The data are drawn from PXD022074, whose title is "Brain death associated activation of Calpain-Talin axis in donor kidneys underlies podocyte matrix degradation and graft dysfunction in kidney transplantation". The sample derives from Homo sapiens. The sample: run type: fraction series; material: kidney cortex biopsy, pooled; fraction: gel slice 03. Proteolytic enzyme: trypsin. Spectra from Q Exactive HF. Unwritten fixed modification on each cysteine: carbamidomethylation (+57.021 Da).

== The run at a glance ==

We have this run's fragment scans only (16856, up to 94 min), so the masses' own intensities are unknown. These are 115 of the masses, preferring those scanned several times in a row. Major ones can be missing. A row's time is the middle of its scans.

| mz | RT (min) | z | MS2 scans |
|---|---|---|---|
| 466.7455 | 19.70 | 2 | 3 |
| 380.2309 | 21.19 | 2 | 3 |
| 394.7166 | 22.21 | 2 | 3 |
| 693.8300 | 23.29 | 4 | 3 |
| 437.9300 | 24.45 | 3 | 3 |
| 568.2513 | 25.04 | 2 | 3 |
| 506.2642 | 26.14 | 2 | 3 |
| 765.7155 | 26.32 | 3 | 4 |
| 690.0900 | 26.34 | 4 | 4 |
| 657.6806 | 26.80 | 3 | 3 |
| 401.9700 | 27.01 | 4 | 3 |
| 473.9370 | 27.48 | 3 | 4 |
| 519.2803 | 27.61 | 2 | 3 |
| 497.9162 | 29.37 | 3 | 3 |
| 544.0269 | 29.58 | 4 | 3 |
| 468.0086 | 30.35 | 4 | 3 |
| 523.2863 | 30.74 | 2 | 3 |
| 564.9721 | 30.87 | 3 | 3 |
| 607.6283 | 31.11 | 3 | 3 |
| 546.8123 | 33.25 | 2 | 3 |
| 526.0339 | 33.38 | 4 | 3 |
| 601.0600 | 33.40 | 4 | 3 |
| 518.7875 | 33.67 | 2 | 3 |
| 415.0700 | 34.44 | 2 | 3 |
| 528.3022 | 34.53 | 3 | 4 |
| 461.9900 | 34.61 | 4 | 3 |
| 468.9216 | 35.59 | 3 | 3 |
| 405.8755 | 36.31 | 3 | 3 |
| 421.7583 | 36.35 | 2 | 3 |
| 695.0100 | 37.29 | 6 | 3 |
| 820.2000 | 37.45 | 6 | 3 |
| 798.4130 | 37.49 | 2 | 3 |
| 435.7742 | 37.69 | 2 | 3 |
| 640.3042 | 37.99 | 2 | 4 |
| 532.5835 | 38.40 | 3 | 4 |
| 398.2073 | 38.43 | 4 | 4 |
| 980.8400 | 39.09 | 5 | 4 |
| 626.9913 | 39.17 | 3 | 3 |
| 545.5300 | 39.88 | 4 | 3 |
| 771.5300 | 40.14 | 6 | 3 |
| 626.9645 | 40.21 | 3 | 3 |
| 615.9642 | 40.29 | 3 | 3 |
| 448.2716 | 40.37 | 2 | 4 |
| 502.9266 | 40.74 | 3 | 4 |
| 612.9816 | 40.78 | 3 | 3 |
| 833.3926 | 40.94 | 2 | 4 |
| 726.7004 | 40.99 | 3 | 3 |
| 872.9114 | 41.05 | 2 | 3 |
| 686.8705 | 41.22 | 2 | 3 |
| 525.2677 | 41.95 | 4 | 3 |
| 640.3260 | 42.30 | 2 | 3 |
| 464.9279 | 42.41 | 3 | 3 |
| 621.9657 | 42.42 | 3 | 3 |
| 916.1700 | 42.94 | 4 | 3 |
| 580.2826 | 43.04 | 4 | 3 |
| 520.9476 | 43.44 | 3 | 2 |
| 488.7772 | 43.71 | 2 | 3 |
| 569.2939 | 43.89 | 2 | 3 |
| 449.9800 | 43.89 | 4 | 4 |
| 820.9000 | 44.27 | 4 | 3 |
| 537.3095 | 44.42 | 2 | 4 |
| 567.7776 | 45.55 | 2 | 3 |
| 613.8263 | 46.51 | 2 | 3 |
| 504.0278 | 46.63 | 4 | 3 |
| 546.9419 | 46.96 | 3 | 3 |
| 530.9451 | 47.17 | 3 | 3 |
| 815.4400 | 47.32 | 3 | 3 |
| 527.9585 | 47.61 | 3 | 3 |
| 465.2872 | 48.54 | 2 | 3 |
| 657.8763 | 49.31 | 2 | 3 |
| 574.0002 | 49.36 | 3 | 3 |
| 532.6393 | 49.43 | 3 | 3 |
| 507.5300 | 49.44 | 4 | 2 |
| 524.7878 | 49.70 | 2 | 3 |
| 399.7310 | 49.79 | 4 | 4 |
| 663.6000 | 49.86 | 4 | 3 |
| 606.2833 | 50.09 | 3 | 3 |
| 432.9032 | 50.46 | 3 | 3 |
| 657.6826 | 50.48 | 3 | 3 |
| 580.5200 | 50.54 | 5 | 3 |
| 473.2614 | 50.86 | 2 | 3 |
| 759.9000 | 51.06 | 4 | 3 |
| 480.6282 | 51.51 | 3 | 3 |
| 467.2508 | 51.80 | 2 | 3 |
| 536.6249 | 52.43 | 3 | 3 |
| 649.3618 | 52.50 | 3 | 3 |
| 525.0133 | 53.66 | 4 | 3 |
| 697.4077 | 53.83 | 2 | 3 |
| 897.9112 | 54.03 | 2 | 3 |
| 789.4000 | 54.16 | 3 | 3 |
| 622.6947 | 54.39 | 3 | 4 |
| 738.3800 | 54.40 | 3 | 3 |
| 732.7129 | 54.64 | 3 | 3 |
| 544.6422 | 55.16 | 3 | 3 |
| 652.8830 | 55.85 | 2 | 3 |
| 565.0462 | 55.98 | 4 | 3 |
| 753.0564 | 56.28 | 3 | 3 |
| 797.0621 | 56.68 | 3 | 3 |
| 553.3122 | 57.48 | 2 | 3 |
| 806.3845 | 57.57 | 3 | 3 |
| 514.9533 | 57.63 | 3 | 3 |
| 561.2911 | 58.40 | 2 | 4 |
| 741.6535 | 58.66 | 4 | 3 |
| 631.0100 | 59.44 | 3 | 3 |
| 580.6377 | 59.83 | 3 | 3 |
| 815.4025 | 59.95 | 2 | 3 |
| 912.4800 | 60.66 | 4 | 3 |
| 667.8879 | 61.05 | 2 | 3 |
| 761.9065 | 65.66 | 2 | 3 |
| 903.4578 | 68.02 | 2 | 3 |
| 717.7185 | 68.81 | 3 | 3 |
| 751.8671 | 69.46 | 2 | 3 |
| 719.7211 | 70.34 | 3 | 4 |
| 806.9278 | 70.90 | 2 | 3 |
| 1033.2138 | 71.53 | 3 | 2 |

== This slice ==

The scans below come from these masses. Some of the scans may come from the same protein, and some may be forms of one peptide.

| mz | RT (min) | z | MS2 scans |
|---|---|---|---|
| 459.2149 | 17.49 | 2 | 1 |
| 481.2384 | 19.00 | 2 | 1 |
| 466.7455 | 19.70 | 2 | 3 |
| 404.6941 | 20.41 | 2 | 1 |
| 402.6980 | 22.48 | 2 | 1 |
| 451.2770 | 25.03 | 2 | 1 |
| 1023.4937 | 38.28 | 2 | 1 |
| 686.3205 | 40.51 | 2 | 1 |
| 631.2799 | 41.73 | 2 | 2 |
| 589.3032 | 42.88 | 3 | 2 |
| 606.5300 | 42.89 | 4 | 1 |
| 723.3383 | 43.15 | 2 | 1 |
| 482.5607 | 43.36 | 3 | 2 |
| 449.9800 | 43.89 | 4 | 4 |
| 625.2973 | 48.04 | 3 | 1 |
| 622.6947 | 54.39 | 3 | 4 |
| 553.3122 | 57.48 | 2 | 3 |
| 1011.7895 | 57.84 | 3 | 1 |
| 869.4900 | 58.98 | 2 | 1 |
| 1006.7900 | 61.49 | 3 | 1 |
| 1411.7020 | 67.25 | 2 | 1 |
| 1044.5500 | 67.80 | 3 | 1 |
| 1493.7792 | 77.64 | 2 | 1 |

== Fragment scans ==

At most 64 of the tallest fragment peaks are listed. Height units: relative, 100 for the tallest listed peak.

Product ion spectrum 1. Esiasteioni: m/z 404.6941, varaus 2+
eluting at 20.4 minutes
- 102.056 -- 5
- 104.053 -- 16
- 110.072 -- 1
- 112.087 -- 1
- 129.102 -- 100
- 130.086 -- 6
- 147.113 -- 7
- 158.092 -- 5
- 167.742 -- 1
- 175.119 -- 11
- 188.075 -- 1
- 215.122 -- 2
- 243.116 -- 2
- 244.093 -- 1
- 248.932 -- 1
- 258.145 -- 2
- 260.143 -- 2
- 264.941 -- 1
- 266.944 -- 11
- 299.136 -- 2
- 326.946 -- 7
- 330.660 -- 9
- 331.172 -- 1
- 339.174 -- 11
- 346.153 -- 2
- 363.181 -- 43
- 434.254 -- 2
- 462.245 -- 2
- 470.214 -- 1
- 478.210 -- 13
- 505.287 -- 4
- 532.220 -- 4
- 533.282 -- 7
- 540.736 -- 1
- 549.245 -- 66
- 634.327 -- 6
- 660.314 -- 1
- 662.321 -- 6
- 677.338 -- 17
Peak labels: 104.05 M immonium, 112.09 R-NH3 immonium, 158.09 y1-NH3, 175.12 y1, 243.12 b2-NH3, 244.09 internal ADG, 260.14 b2, 330.66 y6-NH3++, 339.17 y6++, 346.15 y3-NH3, 363.18 y3, 478.21 y4, 532.22 y5-NH3, 549.25 y5, 660.31 y6-NH3, 677.34 y6
Proposed sequence: MKADGMR
Assignment confidence: almost certain, 99%
From: Maltase-glucoamylase (MGAM, O43451)

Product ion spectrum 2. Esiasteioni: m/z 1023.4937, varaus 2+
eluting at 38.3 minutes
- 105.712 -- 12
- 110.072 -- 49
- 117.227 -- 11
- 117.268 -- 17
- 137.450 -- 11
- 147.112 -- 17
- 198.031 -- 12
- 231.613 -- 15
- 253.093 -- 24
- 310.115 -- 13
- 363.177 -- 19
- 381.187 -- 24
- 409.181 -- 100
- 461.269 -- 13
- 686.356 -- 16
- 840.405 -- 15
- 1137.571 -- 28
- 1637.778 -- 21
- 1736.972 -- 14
Peak labels: 110.07 H immonium, 147.11 y1, 253.09 b2, 310.12 b3, 381.19 a4, 409.18 b4, 461.27 y4, 840.41 y7, 1137.57 y10
Proposed sequence: HN(+0.98)GVPSQTSPTVTYDSNLK
Assignment confidence: highly likely, 85%
From: Maltase-glucoamylase (MGAM, O43451)

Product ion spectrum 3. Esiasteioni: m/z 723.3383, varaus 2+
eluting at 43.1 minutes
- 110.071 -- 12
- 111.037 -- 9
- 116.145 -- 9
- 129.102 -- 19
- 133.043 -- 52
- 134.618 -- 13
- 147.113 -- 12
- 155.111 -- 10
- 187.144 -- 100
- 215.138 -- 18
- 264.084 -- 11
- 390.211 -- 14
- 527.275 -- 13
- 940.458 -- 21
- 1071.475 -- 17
Peak labels: 110.07 H immonium, 129.10 y1-H2O, 133.04 C(cam) immonium, 147.11 y1, 187.14 a2, 215.14 b2, 390.21 y3, 527.28 y4, 940.46 y8
Proposed sequence: TLCMDAVQHWGK
Assignment confidence: highly likely, 90%
From: Maltase-glucoamylase (MGAM, O43451)

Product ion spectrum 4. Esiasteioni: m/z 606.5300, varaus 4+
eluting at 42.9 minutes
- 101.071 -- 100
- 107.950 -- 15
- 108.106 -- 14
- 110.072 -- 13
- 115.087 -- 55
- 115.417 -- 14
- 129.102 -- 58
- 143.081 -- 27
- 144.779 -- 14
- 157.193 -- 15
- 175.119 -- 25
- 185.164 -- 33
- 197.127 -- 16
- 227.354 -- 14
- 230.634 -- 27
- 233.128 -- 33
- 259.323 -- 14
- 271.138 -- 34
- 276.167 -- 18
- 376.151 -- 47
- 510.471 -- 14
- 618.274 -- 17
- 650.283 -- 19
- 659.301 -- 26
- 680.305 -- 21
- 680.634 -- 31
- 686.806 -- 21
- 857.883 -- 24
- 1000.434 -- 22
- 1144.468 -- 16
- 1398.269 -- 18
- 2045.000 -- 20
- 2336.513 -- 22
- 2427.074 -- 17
Peak labels: 101.07 Q immonium, 110.07 H immonium, 115.09 a2, 143.08 b2, 175.12 y1, 230.63 y3++, 271.14 b3, 376.15 internal PYD, 650.28 y10++, 680.31 y16+++, 680.63 y16+++ M+1, 1000.43 y7
Proposed sequence: AAQLPYDVQHADIDYM(+15.99)DERR with an M+1 precursor
Assignment confidence: about even, 55%
Also possible: AAQLPYDVQ(+0.98)HADIDYM(+15.99)DERR - less likely, 20%
Deamidation and a 13C precursor both add about 1 Da.
From: Maltase-glucoamylase (MGAM, O43451), if the peptide is right

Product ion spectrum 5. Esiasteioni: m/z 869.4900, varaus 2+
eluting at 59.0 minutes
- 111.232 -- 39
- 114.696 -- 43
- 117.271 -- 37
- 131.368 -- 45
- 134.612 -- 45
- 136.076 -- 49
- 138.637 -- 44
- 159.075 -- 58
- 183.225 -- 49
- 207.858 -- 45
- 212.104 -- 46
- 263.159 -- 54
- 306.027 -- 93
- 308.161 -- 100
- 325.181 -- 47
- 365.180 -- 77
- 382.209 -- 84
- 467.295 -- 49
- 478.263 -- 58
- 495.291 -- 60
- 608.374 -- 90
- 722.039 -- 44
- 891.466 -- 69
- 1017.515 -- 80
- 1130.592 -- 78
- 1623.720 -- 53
Peak labels: 212.10 b2, 308.16 b3-NH3, 325.18 b3, 365.18 b4-NH3, 382.21 b4, 467.30 a5, 478.26 b5-NH3, 495.29 b5, 608.37 b6, 1017.52 y9, 1130.59 y10
Proposed sequence: NPLGLIIALDENKEAK
Assignment confidence: highly likely, 90%
From: Maltase-glucoamylase (MGAM, O43451)

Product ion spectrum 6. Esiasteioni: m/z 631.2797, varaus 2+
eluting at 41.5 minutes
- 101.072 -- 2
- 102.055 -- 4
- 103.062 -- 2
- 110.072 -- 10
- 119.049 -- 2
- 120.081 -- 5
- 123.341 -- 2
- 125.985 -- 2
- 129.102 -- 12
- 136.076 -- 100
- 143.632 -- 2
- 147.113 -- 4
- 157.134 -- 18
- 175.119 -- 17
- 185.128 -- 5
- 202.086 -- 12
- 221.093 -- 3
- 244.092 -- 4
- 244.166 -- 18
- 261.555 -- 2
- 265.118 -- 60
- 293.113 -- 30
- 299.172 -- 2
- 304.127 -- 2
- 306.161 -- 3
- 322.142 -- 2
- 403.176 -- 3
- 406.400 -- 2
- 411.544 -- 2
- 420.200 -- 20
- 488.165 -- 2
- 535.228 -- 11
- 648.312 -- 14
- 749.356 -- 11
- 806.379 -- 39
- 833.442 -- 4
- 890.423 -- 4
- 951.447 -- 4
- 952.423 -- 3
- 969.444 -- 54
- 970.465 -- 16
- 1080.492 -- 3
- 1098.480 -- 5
Peak labels: 102.06 E immonium, 136.08 Y immonium, 175.12 y1, 221.09 internal YG, 265.12 a2, 293.11 b2, 306.16 y2, 403.18 y3-NH3, 420.20 y3, 535.23 y4, 648.31 y5, 749.36 y6, 806.38 y7, 951.45 y8-H2O, 952.42 y8-NH3, 969.44 y8, 1080.49 y9-H2O, 1098.48 y9
Proposed sequence: YEYGTLDNMR
Assignment confidence: almost certain, 99%
From: Maltase-glucoamylase (MGAM, O43451)

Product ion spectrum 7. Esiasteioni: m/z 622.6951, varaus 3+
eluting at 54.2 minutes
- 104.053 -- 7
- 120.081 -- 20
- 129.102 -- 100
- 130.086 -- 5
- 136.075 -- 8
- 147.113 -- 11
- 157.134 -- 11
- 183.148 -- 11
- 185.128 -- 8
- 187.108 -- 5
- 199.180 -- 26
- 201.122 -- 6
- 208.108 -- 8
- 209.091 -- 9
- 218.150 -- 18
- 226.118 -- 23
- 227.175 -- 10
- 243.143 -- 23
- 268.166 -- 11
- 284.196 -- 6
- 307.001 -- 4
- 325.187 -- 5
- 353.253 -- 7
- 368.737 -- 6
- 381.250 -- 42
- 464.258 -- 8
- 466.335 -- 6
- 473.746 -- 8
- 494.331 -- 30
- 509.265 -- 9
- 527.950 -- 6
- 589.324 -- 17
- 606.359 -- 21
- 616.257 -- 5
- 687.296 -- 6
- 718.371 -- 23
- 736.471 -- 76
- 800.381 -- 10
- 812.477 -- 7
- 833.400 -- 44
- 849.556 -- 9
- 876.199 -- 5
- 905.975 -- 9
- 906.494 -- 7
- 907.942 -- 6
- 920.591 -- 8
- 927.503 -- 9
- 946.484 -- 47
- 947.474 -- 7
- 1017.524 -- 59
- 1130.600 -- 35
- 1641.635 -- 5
Compared with scan 5, the neutral mass is about 128.10 Da heavier. The peaks in common include that scan's y9 and y10. Moved by the same mass: scan 5's b6 to 736.47 (b7 here).
Peak labels: 129.10 y1-H2O, 130.09 y1-NH3, 147.11 y1, 157.13 internal IA-CO, 185.13 internal IA, 199.18 internal LI-CO, 201.12 y2-NH3, 218.15 y2, 226.12 b2-NH3, 227.18 internal LI, 243.14 b2, 268.17 internal PLG, 284.20 internal LGL, 325.19 internal NPL, 368.74 b7++, 381.25 internal PLGL, 473.75 y8++, 494.33 internal PLGLI, 509.27 y9++, 589.32 y5, 606.36 b6-NH3, 718.37 y6, 736.47 b7, 812.48 y15++, 833.40 y7, 849.56 b8, 920.59 b9, 946.48 y8, 1017.52 y9, 1130.60 y10
Proposed sequence: KNPLGLIIALDENKEAK
Assignment confidence: almost certain, 99%
From: Maltase-glucoamylase (MGAM, O43451)

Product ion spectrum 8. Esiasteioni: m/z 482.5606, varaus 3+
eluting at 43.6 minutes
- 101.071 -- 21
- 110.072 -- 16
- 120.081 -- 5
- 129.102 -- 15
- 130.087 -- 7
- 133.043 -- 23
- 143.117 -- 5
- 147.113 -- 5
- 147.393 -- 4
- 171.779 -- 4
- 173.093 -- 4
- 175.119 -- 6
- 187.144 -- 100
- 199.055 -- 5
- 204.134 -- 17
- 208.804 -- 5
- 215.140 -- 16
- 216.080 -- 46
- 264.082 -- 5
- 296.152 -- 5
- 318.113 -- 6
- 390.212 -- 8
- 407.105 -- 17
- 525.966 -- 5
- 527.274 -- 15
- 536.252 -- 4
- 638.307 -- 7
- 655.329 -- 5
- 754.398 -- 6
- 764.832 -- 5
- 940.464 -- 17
The same neutral mass as scan 3, in a different charge state and at about the same time. The peaks in common include that scan's b2, y1, y3, y4 and y8.
Peak labels: 101.07 Q immonium, 110.07 H immonium, 129.10 y1-H2O, 130.09 y1-NH3, 133.04 C(cam) immonium, 147.11 y1, 187.14 a2, 204.13 y2, 215.14 b2, 318.11 internal MDA, 390.21 y3, 407.11 internal CMD, 527.27 y4, 536.25 y9++, 638.31 y5-NH3, 655.33 y5, 754.40 y6, 940.46 y8
Proposed sequence: TLCMDAVQHWGK
Assignment confidence: almost certain, 99%
From: Maltase-glucoamylase (MGAM, O43451)

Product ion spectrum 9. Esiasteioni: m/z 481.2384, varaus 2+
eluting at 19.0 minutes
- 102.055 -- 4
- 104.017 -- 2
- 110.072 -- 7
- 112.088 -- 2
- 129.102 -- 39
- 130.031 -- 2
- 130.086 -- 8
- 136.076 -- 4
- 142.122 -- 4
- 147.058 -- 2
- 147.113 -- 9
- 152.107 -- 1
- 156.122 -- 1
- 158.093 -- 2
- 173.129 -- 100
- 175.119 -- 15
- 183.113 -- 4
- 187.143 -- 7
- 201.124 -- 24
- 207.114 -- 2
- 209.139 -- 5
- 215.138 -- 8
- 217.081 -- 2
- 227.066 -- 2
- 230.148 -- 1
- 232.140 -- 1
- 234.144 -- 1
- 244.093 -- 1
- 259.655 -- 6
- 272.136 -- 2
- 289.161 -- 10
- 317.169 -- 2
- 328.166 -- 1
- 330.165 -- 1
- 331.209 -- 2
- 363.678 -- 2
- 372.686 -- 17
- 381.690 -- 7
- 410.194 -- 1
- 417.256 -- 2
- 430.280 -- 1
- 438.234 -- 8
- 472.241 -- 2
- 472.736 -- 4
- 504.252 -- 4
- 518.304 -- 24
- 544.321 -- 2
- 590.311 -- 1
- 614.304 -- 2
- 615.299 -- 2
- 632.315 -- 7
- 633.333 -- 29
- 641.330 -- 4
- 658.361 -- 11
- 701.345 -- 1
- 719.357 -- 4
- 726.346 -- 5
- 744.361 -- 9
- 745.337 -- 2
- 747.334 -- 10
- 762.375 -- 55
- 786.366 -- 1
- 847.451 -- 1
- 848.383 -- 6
Peak labels: 112.09 R-NH3 immonium, 158.09 y1-NH3, 175.12 y1, 187.14 a2, 215.14 b2, 272.14 y2-NH3, 289.16 y2, 330.17 b3, 504.25 y4, 614.30 y5-H2O, 632.32 y5, 747.33 y6, 848.38 y7
Proposed sequence: LTDQTNNR
Assignment confidence: almost certain, 99%
From: Maltase-glucoamylase (MGAM, O43451)

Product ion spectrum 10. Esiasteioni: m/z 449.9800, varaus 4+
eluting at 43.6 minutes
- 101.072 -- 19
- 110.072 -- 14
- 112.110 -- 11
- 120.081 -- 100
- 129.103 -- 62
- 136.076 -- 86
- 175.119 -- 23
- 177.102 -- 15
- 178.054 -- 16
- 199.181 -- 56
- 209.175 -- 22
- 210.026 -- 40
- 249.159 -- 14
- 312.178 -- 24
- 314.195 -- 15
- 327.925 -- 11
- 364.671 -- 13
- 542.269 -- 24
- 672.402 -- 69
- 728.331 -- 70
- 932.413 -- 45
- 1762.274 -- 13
Peak labels: 110.07 H immonium, 120.08 F immonium, 136.08 Y immonium, 175.12 y1, 312.18 y2, 364.67 y6++, 542.27 y4, 728.33 y6, 932.41 y8
Proposed sequence: LPSKYLYGFGETEHR
Assignment confidence: highly likely, 90%
From: Maltase-glucoamylase (MGAM, O43451)

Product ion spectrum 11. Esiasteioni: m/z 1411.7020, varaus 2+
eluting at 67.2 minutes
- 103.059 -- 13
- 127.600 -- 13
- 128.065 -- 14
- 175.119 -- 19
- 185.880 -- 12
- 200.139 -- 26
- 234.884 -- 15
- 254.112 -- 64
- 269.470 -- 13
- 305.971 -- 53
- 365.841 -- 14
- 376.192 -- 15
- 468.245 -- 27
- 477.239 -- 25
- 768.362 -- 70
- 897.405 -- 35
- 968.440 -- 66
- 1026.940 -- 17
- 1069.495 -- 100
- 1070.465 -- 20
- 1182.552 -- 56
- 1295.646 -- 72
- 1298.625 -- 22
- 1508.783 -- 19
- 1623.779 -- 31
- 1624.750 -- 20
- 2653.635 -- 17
Peak labels: 175.12 y1, 200.14 a2, 376.19 y3, 468.25 internal PSSPV, 477.24 y4, 768.36 y6, 897.41 y7, 968.44 y8, 1069.50 y9, 1182.55 y10, 1295.65 y11, 1508.78 y13, 1623.78 y14
Proposed sequence: NLPSSPVFGSNVDNVLLTAEYQTSNR
Assignment confidence: highly likely, 90%
From: Maltase-glucoamylase (MGAM, O43451)

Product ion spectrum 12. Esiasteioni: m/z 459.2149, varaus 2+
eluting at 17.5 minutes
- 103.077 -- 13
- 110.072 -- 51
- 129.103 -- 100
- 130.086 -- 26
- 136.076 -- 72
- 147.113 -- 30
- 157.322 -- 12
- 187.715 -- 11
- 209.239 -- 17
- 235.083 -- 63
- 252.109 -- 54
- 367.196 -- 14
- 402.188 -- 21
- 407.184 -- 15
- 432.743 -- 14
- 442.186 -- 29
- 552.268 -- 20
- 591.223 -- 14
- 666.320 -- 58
Peak labels: 110.07 H immonium, 129.10 y1-H2O, 130.09 y1-NH3, 136.08 Y immonium, 147.11 y1, 235.08 b2-NH3, 252.11 b2, 367.20 y3, 402.19 y7++, 552.27 y5, 591.22 b6-NH3, 666.32 y6
Proposed sequence: NHNGQGYK
Assignment confidence: almost certain, 99%
From: Maltase-glucoamylase (MGAM, O43451)

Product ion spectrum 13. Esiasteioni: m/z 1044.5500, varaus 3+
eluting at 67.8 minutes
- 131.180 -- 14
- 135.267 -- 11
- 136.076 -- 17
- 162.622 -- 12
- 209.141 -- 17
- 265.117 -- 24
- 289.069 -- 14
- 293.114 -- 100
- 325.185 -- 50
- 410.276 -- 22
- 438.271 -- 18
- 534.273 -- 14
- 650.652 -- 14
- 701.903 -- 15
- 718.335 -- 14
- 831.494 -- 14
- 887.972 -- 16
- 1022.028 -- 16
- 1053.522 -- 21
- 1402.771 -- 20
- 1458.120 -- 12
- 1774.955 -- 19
Peak labels: 136.08 Y immonium, 265.12 a2, 293.11 b2, 325.19 internal PLN, 438.27 internal PLNI, 701.90 y12++, 887.97 y16++, 1053.52 y19++, 1402.77 y12, 1774.96 y16
Proposed sequence: YEVPVPLNIPSM(+15.99)PSSTPEGQLYDVLIKK with an M+1 precursor
Assignment confidence: less likely, 30%
Also possible: YEVPVPLNIP(+15.99)SMPSSTPEGQLYDVLIKK with an M+1 precursor - less likely, 15%; YEVPVPLN(+0.98)IPSM(+15.99)PSSTPEGQLYDVLIKK - less likely, 10%
From: Maltase-glucoamylase (MGAM, O43451), if the peptide is right

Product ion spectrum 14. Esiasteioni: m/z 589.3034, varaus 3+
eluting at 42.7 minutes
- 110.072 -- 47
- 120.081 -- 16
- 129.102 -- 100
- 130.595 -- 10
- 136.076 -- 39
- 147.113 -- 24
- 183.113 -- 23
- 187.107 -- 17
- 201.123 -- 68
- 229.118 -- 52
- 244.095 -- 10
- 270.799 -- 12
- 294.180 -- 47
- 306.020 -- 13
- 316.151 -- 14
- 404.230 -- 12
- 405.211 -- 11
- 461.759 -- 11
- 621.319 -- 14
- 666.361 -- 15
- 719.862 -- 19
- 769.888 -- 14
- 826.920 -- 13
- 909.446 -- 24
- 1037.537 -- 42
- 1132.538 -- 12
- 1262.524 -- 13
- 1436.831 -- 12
Peak labels: 110.07 H immonium, 120.08 F immonium, 129.10 y1-H2O, 136.08 Y immonium, 147.11 y1, 201.12 a2, 229.12 b2, 294.18 y2, 316.15 internal DVT, 404.23 y3-H2O, 405.21 y3-NH3, 666.36 y5, 719.86 y11++, 909.45 y7, 1037.54 y8
Proposed sequence: LDVTYHKNEMLQFK
Assignment confidence: almost certain, 99%
From: Maltase-glucoamylase (MGAM, O43451)

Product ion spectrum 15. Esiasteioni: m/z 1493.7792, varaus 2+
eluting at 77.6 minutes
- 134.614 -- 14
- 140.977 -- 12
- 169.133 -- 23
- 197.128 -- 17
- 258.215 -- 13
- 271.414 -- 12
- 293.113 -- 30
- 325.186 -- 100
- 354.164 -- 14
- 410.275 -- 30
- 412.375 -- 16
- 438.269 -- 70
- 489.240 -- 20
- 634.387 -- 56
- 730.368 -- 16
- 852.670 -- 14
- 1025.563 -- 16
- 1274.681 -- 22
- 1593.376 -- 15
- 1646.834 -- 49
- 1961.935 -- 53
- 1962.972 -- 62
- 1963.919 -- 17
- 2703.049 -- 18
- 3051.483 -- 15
Peak labels: 293.11 b2, 489.24 b4, 1025.56 b9, 1274.68 y11, 1646.83 y15
Proposed sequence: YEVPVPLNIPSMPSSTPEGQLYDVLIK
Assignment confidence: about even, 60%
From: Maltase-glucoamylase (MGAM, O43451), if the peptide is right

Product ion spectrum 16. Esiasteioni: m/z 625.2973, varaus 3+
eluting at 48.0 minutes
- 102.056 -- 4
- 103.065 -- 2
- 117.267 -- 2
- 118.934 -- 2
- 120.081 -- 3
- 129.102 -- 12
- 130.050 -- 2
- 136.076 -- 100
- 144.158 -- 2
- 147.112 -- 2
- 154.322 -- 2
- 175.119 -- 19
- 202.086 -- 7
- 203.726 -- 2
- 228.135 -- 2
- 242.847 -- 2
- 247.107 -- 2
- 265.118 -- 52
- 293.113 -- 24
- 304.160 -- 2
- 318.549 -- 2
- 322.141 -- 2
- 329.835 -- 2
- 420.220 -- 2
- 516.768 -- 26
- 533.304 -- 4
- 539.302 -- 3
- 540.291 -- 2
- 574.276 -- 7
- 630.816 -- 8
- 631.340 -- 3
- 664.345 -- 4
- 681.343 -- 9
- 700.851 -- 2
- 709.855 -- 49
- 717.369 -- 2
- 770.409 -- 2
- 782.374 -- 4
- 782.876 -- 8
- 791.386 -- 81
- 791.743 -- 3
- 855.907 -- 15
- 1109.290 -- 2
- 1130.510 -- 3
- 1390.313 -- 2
Peak labels: 102.06 E immonium, 136.08 Y immonium, 175.12 y1, 265.12 a2, 293.11 b2, 304.16 y2, 322.14 internal YGT, 516.77 y8++, 574.28 y9++, 630.82 y10++, 631.34 y5, 681.34 y11++, 700.85 y12-H2O++, 709.86 y12++, 770.41 y6-NH3, 782.37 y13-H2O++, 782.88 y13-NH3++, 791.39 y13++, 855.91 y14++, 1130.51 y9-NH3
Proposed sequence: YEYGTLDNMREVVER
Assignment confidence: almost certain, 99%
From: Maltase-glucoamylase (MGAM, O43451)

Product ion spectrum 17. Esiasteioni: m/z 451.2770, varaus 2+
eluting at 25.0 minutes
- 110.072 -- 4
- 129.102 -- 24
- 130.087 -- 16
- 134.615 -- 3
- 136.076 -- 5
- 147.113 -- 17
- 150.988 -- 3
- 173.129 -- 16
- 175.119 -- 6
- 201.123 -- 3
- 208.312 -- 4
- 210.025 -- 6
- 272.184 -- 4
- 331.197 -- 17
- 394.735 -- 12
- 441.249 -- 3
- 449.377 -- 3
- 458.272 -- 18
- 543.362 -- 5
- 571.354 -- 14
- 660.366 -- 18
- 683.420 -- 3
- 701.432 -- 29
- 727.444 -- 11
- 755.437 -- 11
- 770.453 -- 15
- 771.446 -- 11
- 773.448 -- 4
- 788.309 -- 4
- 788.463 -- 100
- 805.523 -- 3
Peak labels: 129.10 y1-H2O, 130.09 y1-NH3, 147.11 y1, 173.13 a2, 201.12 b2, 331.20 y3, 394.74 y7++, 441.25 b4-NH3, 458.27 b4, 543.36 a5, 571.35 b5, 683.42 y6-H2O, 701.43 y6, 727.44 a7, 755.44 b7, 770.45 y7-H2O, 788.46 y7
Proposed sequence: ISTRLPSK
Assignment confidence: almost certain, 99%
From: Maltase-glucoamylase (MGAM, O43451)

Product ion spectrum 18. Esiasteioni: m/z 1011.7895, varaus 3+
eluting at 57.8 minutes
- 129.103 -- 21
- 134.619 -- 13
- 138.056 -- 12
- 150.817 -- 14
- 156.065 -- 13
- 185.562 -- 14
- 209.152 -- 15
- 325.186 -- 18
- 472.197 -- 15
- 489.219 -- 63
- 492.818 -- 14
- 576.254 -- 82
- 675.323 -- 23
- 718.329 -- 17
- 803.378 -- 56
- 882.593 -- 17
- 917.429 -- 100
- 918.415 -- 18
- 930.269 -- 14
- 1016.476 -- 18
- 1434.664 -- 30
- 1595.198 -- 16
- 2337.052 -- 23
Peak labels: 472.20 y4-NH3, 489.22 y4, 576.25 y5, 675.32 y6, 803.38 y8, 917.43 y9, 1016.48 y10, 1434.66 y14
Proposed sequence: SLKFDGM(+15.99)WIDM(+15.99)NEPSSFVNGAVSPGCR
Assignment confidence: highly likely, 90%
From: Maltase-glucoamylase (MGAM, O43451)

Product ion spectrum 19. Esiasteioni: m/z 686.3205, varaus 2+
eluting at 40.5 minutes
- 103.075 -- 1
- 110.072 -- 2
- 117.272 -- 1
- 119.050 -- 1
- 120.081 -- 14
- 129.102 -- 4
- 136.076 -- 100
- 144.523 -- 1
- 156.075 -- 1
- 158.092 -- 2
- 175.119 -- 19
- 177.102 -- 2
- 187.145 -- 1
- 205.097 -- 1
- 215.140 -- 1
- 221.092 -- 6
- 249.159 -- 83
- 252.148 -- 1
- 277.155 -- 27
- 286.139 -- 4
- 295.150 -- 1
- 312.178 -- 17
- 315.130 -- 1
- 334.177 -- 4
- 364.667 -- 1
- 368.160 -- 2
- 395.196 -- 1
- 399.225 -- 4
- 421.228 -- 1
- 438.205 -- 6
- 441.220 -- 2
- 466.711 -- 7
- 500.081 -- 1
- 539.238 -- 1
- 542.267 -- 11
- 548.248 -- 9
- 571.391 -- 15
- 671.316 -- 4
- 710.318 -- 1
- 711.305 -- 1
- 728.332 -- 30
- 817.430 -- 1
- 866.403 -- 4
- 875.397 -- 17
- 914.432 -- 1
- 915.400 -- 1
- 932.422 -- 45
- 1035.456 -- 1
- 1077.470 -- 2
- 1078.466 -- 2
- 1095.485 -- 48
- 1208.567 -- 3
Relative to scan 10, the neutral mass is about 425.26 Da lighter. Recurring here: that scan's y1, y2, y4, y6, y6++ and y8.
Peak labels: 110.07 H immonium, 120.08 F immonium, 136.08 Y immonium, 158.09 y1-NH3, 175.12 y1, 177.10 internal GF-CO, 205.10 internal GF, 221.09 internal YG, 249.16 a2, 277.16 b2, 295.15 y2-NH3, 312.18 y2, 334.18 internal LYG, 364.67 y6++, 368.16 internal YGF, 438.21 y7++, 441.22 y3, 466.71 y8++, 539.24 y9-H2O++, 542.27 y4, 548.25 y9++, 671.32 y5, 710.32 y6-H2O, 711.31 y6-NH3, 728.33 y6, 875.40 y7, 915.40 y8-NH3, 932.42 y8, 1077.47 y9-H2O, 1078.47 y9-NH3, 1095.49 y9, 1208.57 y10
Proposed sequence: YLYGFGETEHR
Assignment confidence: almost certain, 99%
From: Maltase-glucoamylase (MGAM, O43451)

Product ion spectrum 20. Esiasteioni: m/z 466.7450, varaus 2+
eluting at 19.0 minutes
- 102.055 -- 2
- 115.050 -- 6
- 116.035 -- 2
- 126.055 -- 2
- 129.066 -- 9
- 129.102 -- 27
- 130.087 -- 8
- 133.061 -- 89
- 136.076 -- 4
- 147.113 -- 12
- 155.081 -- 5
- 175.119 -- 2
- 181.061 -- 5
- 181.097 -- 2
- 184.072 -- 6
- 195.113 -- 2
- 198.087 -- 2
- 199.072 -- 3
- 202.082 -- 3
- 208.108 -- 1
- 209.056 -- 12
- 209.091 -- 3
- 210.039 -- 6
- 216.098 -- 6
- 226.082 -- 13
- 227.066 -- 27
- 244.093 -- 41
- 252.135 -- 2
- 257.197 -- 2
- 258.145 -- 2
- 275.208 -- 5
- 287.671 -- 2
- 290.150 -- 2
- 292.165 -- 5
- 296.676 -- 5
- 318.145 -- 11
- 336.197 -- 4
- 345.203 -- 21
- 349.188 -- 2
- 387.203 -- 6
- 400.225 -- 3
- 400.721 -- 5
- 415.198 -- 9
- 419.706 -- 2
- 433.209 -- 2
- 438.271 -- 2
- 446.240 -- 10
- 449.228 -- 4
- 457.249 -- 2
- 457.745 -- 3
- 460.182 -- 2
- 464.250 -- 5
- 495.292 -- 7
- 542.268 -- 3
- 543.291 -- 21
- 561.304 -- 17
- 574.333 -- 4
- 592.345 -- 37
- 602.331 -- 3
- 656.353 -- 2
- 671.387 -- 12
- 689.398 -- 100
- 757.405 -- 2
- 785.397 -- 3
Peak labels: 129.10 y1-H2O, 130.09 y1-NH3, 136.08 Y immonium, 147.11 y1, 155.08 internal PG, 195.11 internal PP, 216.10 a2, 226.08 b2-H2O, 227.07 b2-NH3, 244.09 b2, 252.14 internal PPG, 257.20 y2-H2O, 275.21 y2, 292.17 internal YK, 296.68 y5++, 318.15 internal PGY, 345.20 y6++, 349.19 internal GYK, 400.72 y7-NH3++, 415.20 internal PPGY, 438.27 y3, 446.24 internal PGYK, 457.75 precursor-H2O++, 495.29 y4, 543.29 internal PPGYK, 592.35 y5, 689.40 y6
Proposed sequence: DQPPGYKK
Assignment confidence: almost certain, 99%
From: Maltase-glucoamylase (MGAM, O43451)

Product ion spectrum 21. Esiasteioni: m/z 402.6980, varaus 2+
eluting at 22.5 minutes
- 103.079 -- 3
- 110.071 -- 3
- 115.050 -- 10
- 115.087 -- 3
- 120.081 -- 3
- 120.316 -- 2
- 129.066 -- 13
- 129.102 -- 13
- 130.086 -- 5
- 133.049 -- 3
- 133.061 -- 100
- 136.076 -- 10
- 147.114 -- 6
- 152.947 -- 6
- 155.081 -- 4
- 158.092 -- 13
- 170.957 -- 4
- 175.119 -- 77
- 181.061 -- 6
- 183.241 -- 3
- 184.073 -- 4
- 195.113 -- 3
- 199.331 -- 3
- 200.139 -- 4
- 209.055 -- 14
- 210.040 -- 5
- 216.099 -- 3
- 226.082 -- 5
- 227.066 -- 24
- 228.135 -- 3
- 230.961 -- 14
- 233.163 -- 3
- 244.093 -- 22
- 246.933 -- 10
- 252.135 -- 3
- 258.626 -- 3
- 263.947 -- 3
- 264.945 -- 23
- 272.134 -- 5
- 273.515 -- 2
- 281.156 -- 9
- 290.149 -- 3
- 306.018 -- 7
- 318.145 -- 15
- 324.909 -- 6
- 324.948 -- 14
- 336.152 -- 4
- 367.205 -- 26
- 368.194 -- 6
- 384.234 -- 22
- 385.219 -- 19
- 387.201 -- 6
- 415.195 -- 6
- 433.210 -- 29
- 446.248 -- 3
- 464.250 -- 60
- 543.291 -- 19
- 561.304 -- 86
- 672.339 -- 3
Against scan 20, this peptide measures about 128.09 Da lighter. Recurring here: that scan's b2 and y1. Shifted by that mass, divided by the ion's charge: scan 20's y5 to 464.25 (y4 here), y6 to 561.30 (y5 here), y6++ to 281.16 (y5++ here).
Peak labels: 129.10 y1-H2O, 130.09 y1-NH3, 136.08 Y immonium, 147.11 y1, 216.10 a2, 226.08 b2-H2O, 227.07 b2-NH3, 244.09 b2, 252.14 internal PPG, 281.16 y5++, 318.15 internal PGY, 415.20 internal PPGY, 464.25 y4, 561.30 y5, 672.34 y6-NH3
Proposed sequence: DQPPGYK
Assignment confidence: highly likely, 90%
From: Maltase-glucoamylase (MGAM, O43451) (or a close relative)

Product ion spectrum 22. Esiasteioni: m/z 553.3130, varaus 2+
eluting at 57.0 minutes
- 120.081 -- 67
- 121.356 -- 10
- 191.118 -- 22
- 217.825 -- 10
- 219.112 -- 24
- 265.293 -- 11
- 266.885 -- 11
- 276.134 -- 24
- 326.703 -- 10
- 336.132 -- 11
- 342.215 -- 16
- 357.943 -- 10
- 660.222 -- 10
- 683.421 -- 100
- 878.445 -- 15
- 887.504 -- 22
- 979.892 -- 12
Peak labels: 120.08 F immonium, 191.12 a2, 219.11 b2, 276.13 b3, 342.22 y6++, 683.42 y6, 887.50 y8
Proposed sequence: FAGFPALINR
Assignment confidence: highly likely, 90%
From: Maltase-glucoamylase (MGAM, O43451)

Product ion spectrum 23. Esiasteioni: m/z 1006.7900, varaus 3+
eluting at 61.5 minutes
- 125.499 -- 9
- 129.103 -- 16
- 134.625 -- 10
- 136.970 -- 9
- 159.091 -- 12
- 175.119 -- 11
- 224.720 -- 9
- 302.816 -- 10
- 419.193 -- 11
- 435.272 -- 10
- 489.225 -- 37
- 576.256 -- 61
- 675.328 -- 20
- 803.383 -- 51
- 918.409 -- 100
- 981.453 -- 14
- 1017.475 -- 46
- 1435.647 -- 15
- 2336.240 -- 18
Compared with scan 18, the neutral mass is about 15.00 Da lighter. The peaks in common include that scan's y4, y5, y6 and y8.
Peak labels: 159.09 W immonium, 175.12 y1, 419.19 internal PSSF, 489.23 y4, 576.26 y5, 675.33 y6, 803.38 y8, 918.41 y9, 981.45 b8, 1017.48 y10
Proposed sequence: SLKFDGM(+15.99)WIDMNEPSSFVN(+0.98)GAVSPGCR
Assignment confidence: highly likely, 85%
From: Maltase-glucoamylase (MGAM, O43451)

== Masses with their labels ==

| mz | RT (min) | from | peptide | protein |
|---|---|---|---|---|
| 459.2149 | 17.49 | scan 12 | NHNGQGYK | MGAM |
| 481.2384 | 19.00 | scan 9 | LTDQTNNR | MGAM |
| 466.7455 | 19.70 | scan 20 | DQPPGYKK | MGAM |
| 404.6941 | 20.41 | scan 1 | MKADGMR | MGAM |
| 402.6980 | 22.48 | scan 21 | DQPPGYK | MGAM (or a close relative) |
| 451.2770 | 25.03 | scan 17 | ISTRLPSK | MGAM |
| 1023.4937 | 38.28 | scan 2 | HN(+0.98)GVPSQTSPTVTYDSNLK | MGAM |
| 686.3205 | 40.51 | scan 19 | YLYGFGETEHR | MGAM |
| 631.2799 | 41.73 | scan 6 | YEYGTLDNMR | MGAM |
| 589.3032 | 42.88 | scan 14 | LDVTYHKNEMLQFK | MGAM |
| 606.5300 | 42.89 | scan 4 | AAQLPYDVQHADIDYM(+15.99)DERR with an M+1 precursor (uncertain) | MGAM, if the peptide is right |
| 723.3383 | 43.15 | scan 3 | TLCMDAVQHWGK | MGAM |
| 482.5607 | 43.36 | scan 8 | TLCMDAVQHWGK | MGAM |
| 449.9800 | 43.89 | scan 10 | LPSKYLYGFGETEHR | MGAM |
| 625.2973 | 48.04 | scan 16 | YEYGTLDNMREVVER | MGAM |
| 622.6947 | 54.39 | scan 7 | KNPLGLIIALDENKEAK | MGAM |
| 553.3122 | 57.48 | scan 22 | FAGFPALINR | MGAM |
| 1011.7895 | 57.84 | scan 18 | SLKFDGM(+15.99)WIDM(+15.99)NEPSSFVNGAVSPGCR | MGAM |
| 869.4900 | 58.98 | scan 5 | NPLGLIIALDENKEAK | MGAM |
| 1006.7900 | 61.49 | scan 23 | SLKFDGM(+15.99)WIDMNEPSSFVN(+0.98)GAVSPGCR | MGAM |
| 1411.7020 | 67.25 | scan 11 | NLPSSPVFGSNVDNVLLTAEYQTSNR | MGAM |
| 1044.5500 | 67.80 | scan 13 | YEVPVPLNIPSM(+15.99)PSSTPEGQLYDVLIKK with an M+1 precursor (only a guess) | MGAM, if the peptide is right |
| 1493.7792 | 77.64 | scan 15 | YEVPVPLNIPSMPSSTPEGQLYDVLIK (uncertain) | MGAM, if the peptide is right |

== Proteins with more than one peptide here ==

- Scans 1, 2, 3, 5, 6, 7, 8, 9, 10, 11, 12, 14, 16, 17, 18, 19, 20, 21, 22 and 23: 18 peptides of Maltase-glucoamylase (MGAM, O43451). These scans cover residues 157-182, 187-194, 385-399, 567-578, 685-692, 835-851, 917-935, 1040-1053, 1122-1140, 1157-1164, 1295-1311 and 1411-1437 of its 2753 residues. 1 of the peptides could also come from a close relative. Scans 4, 13 and 15 may belong here too.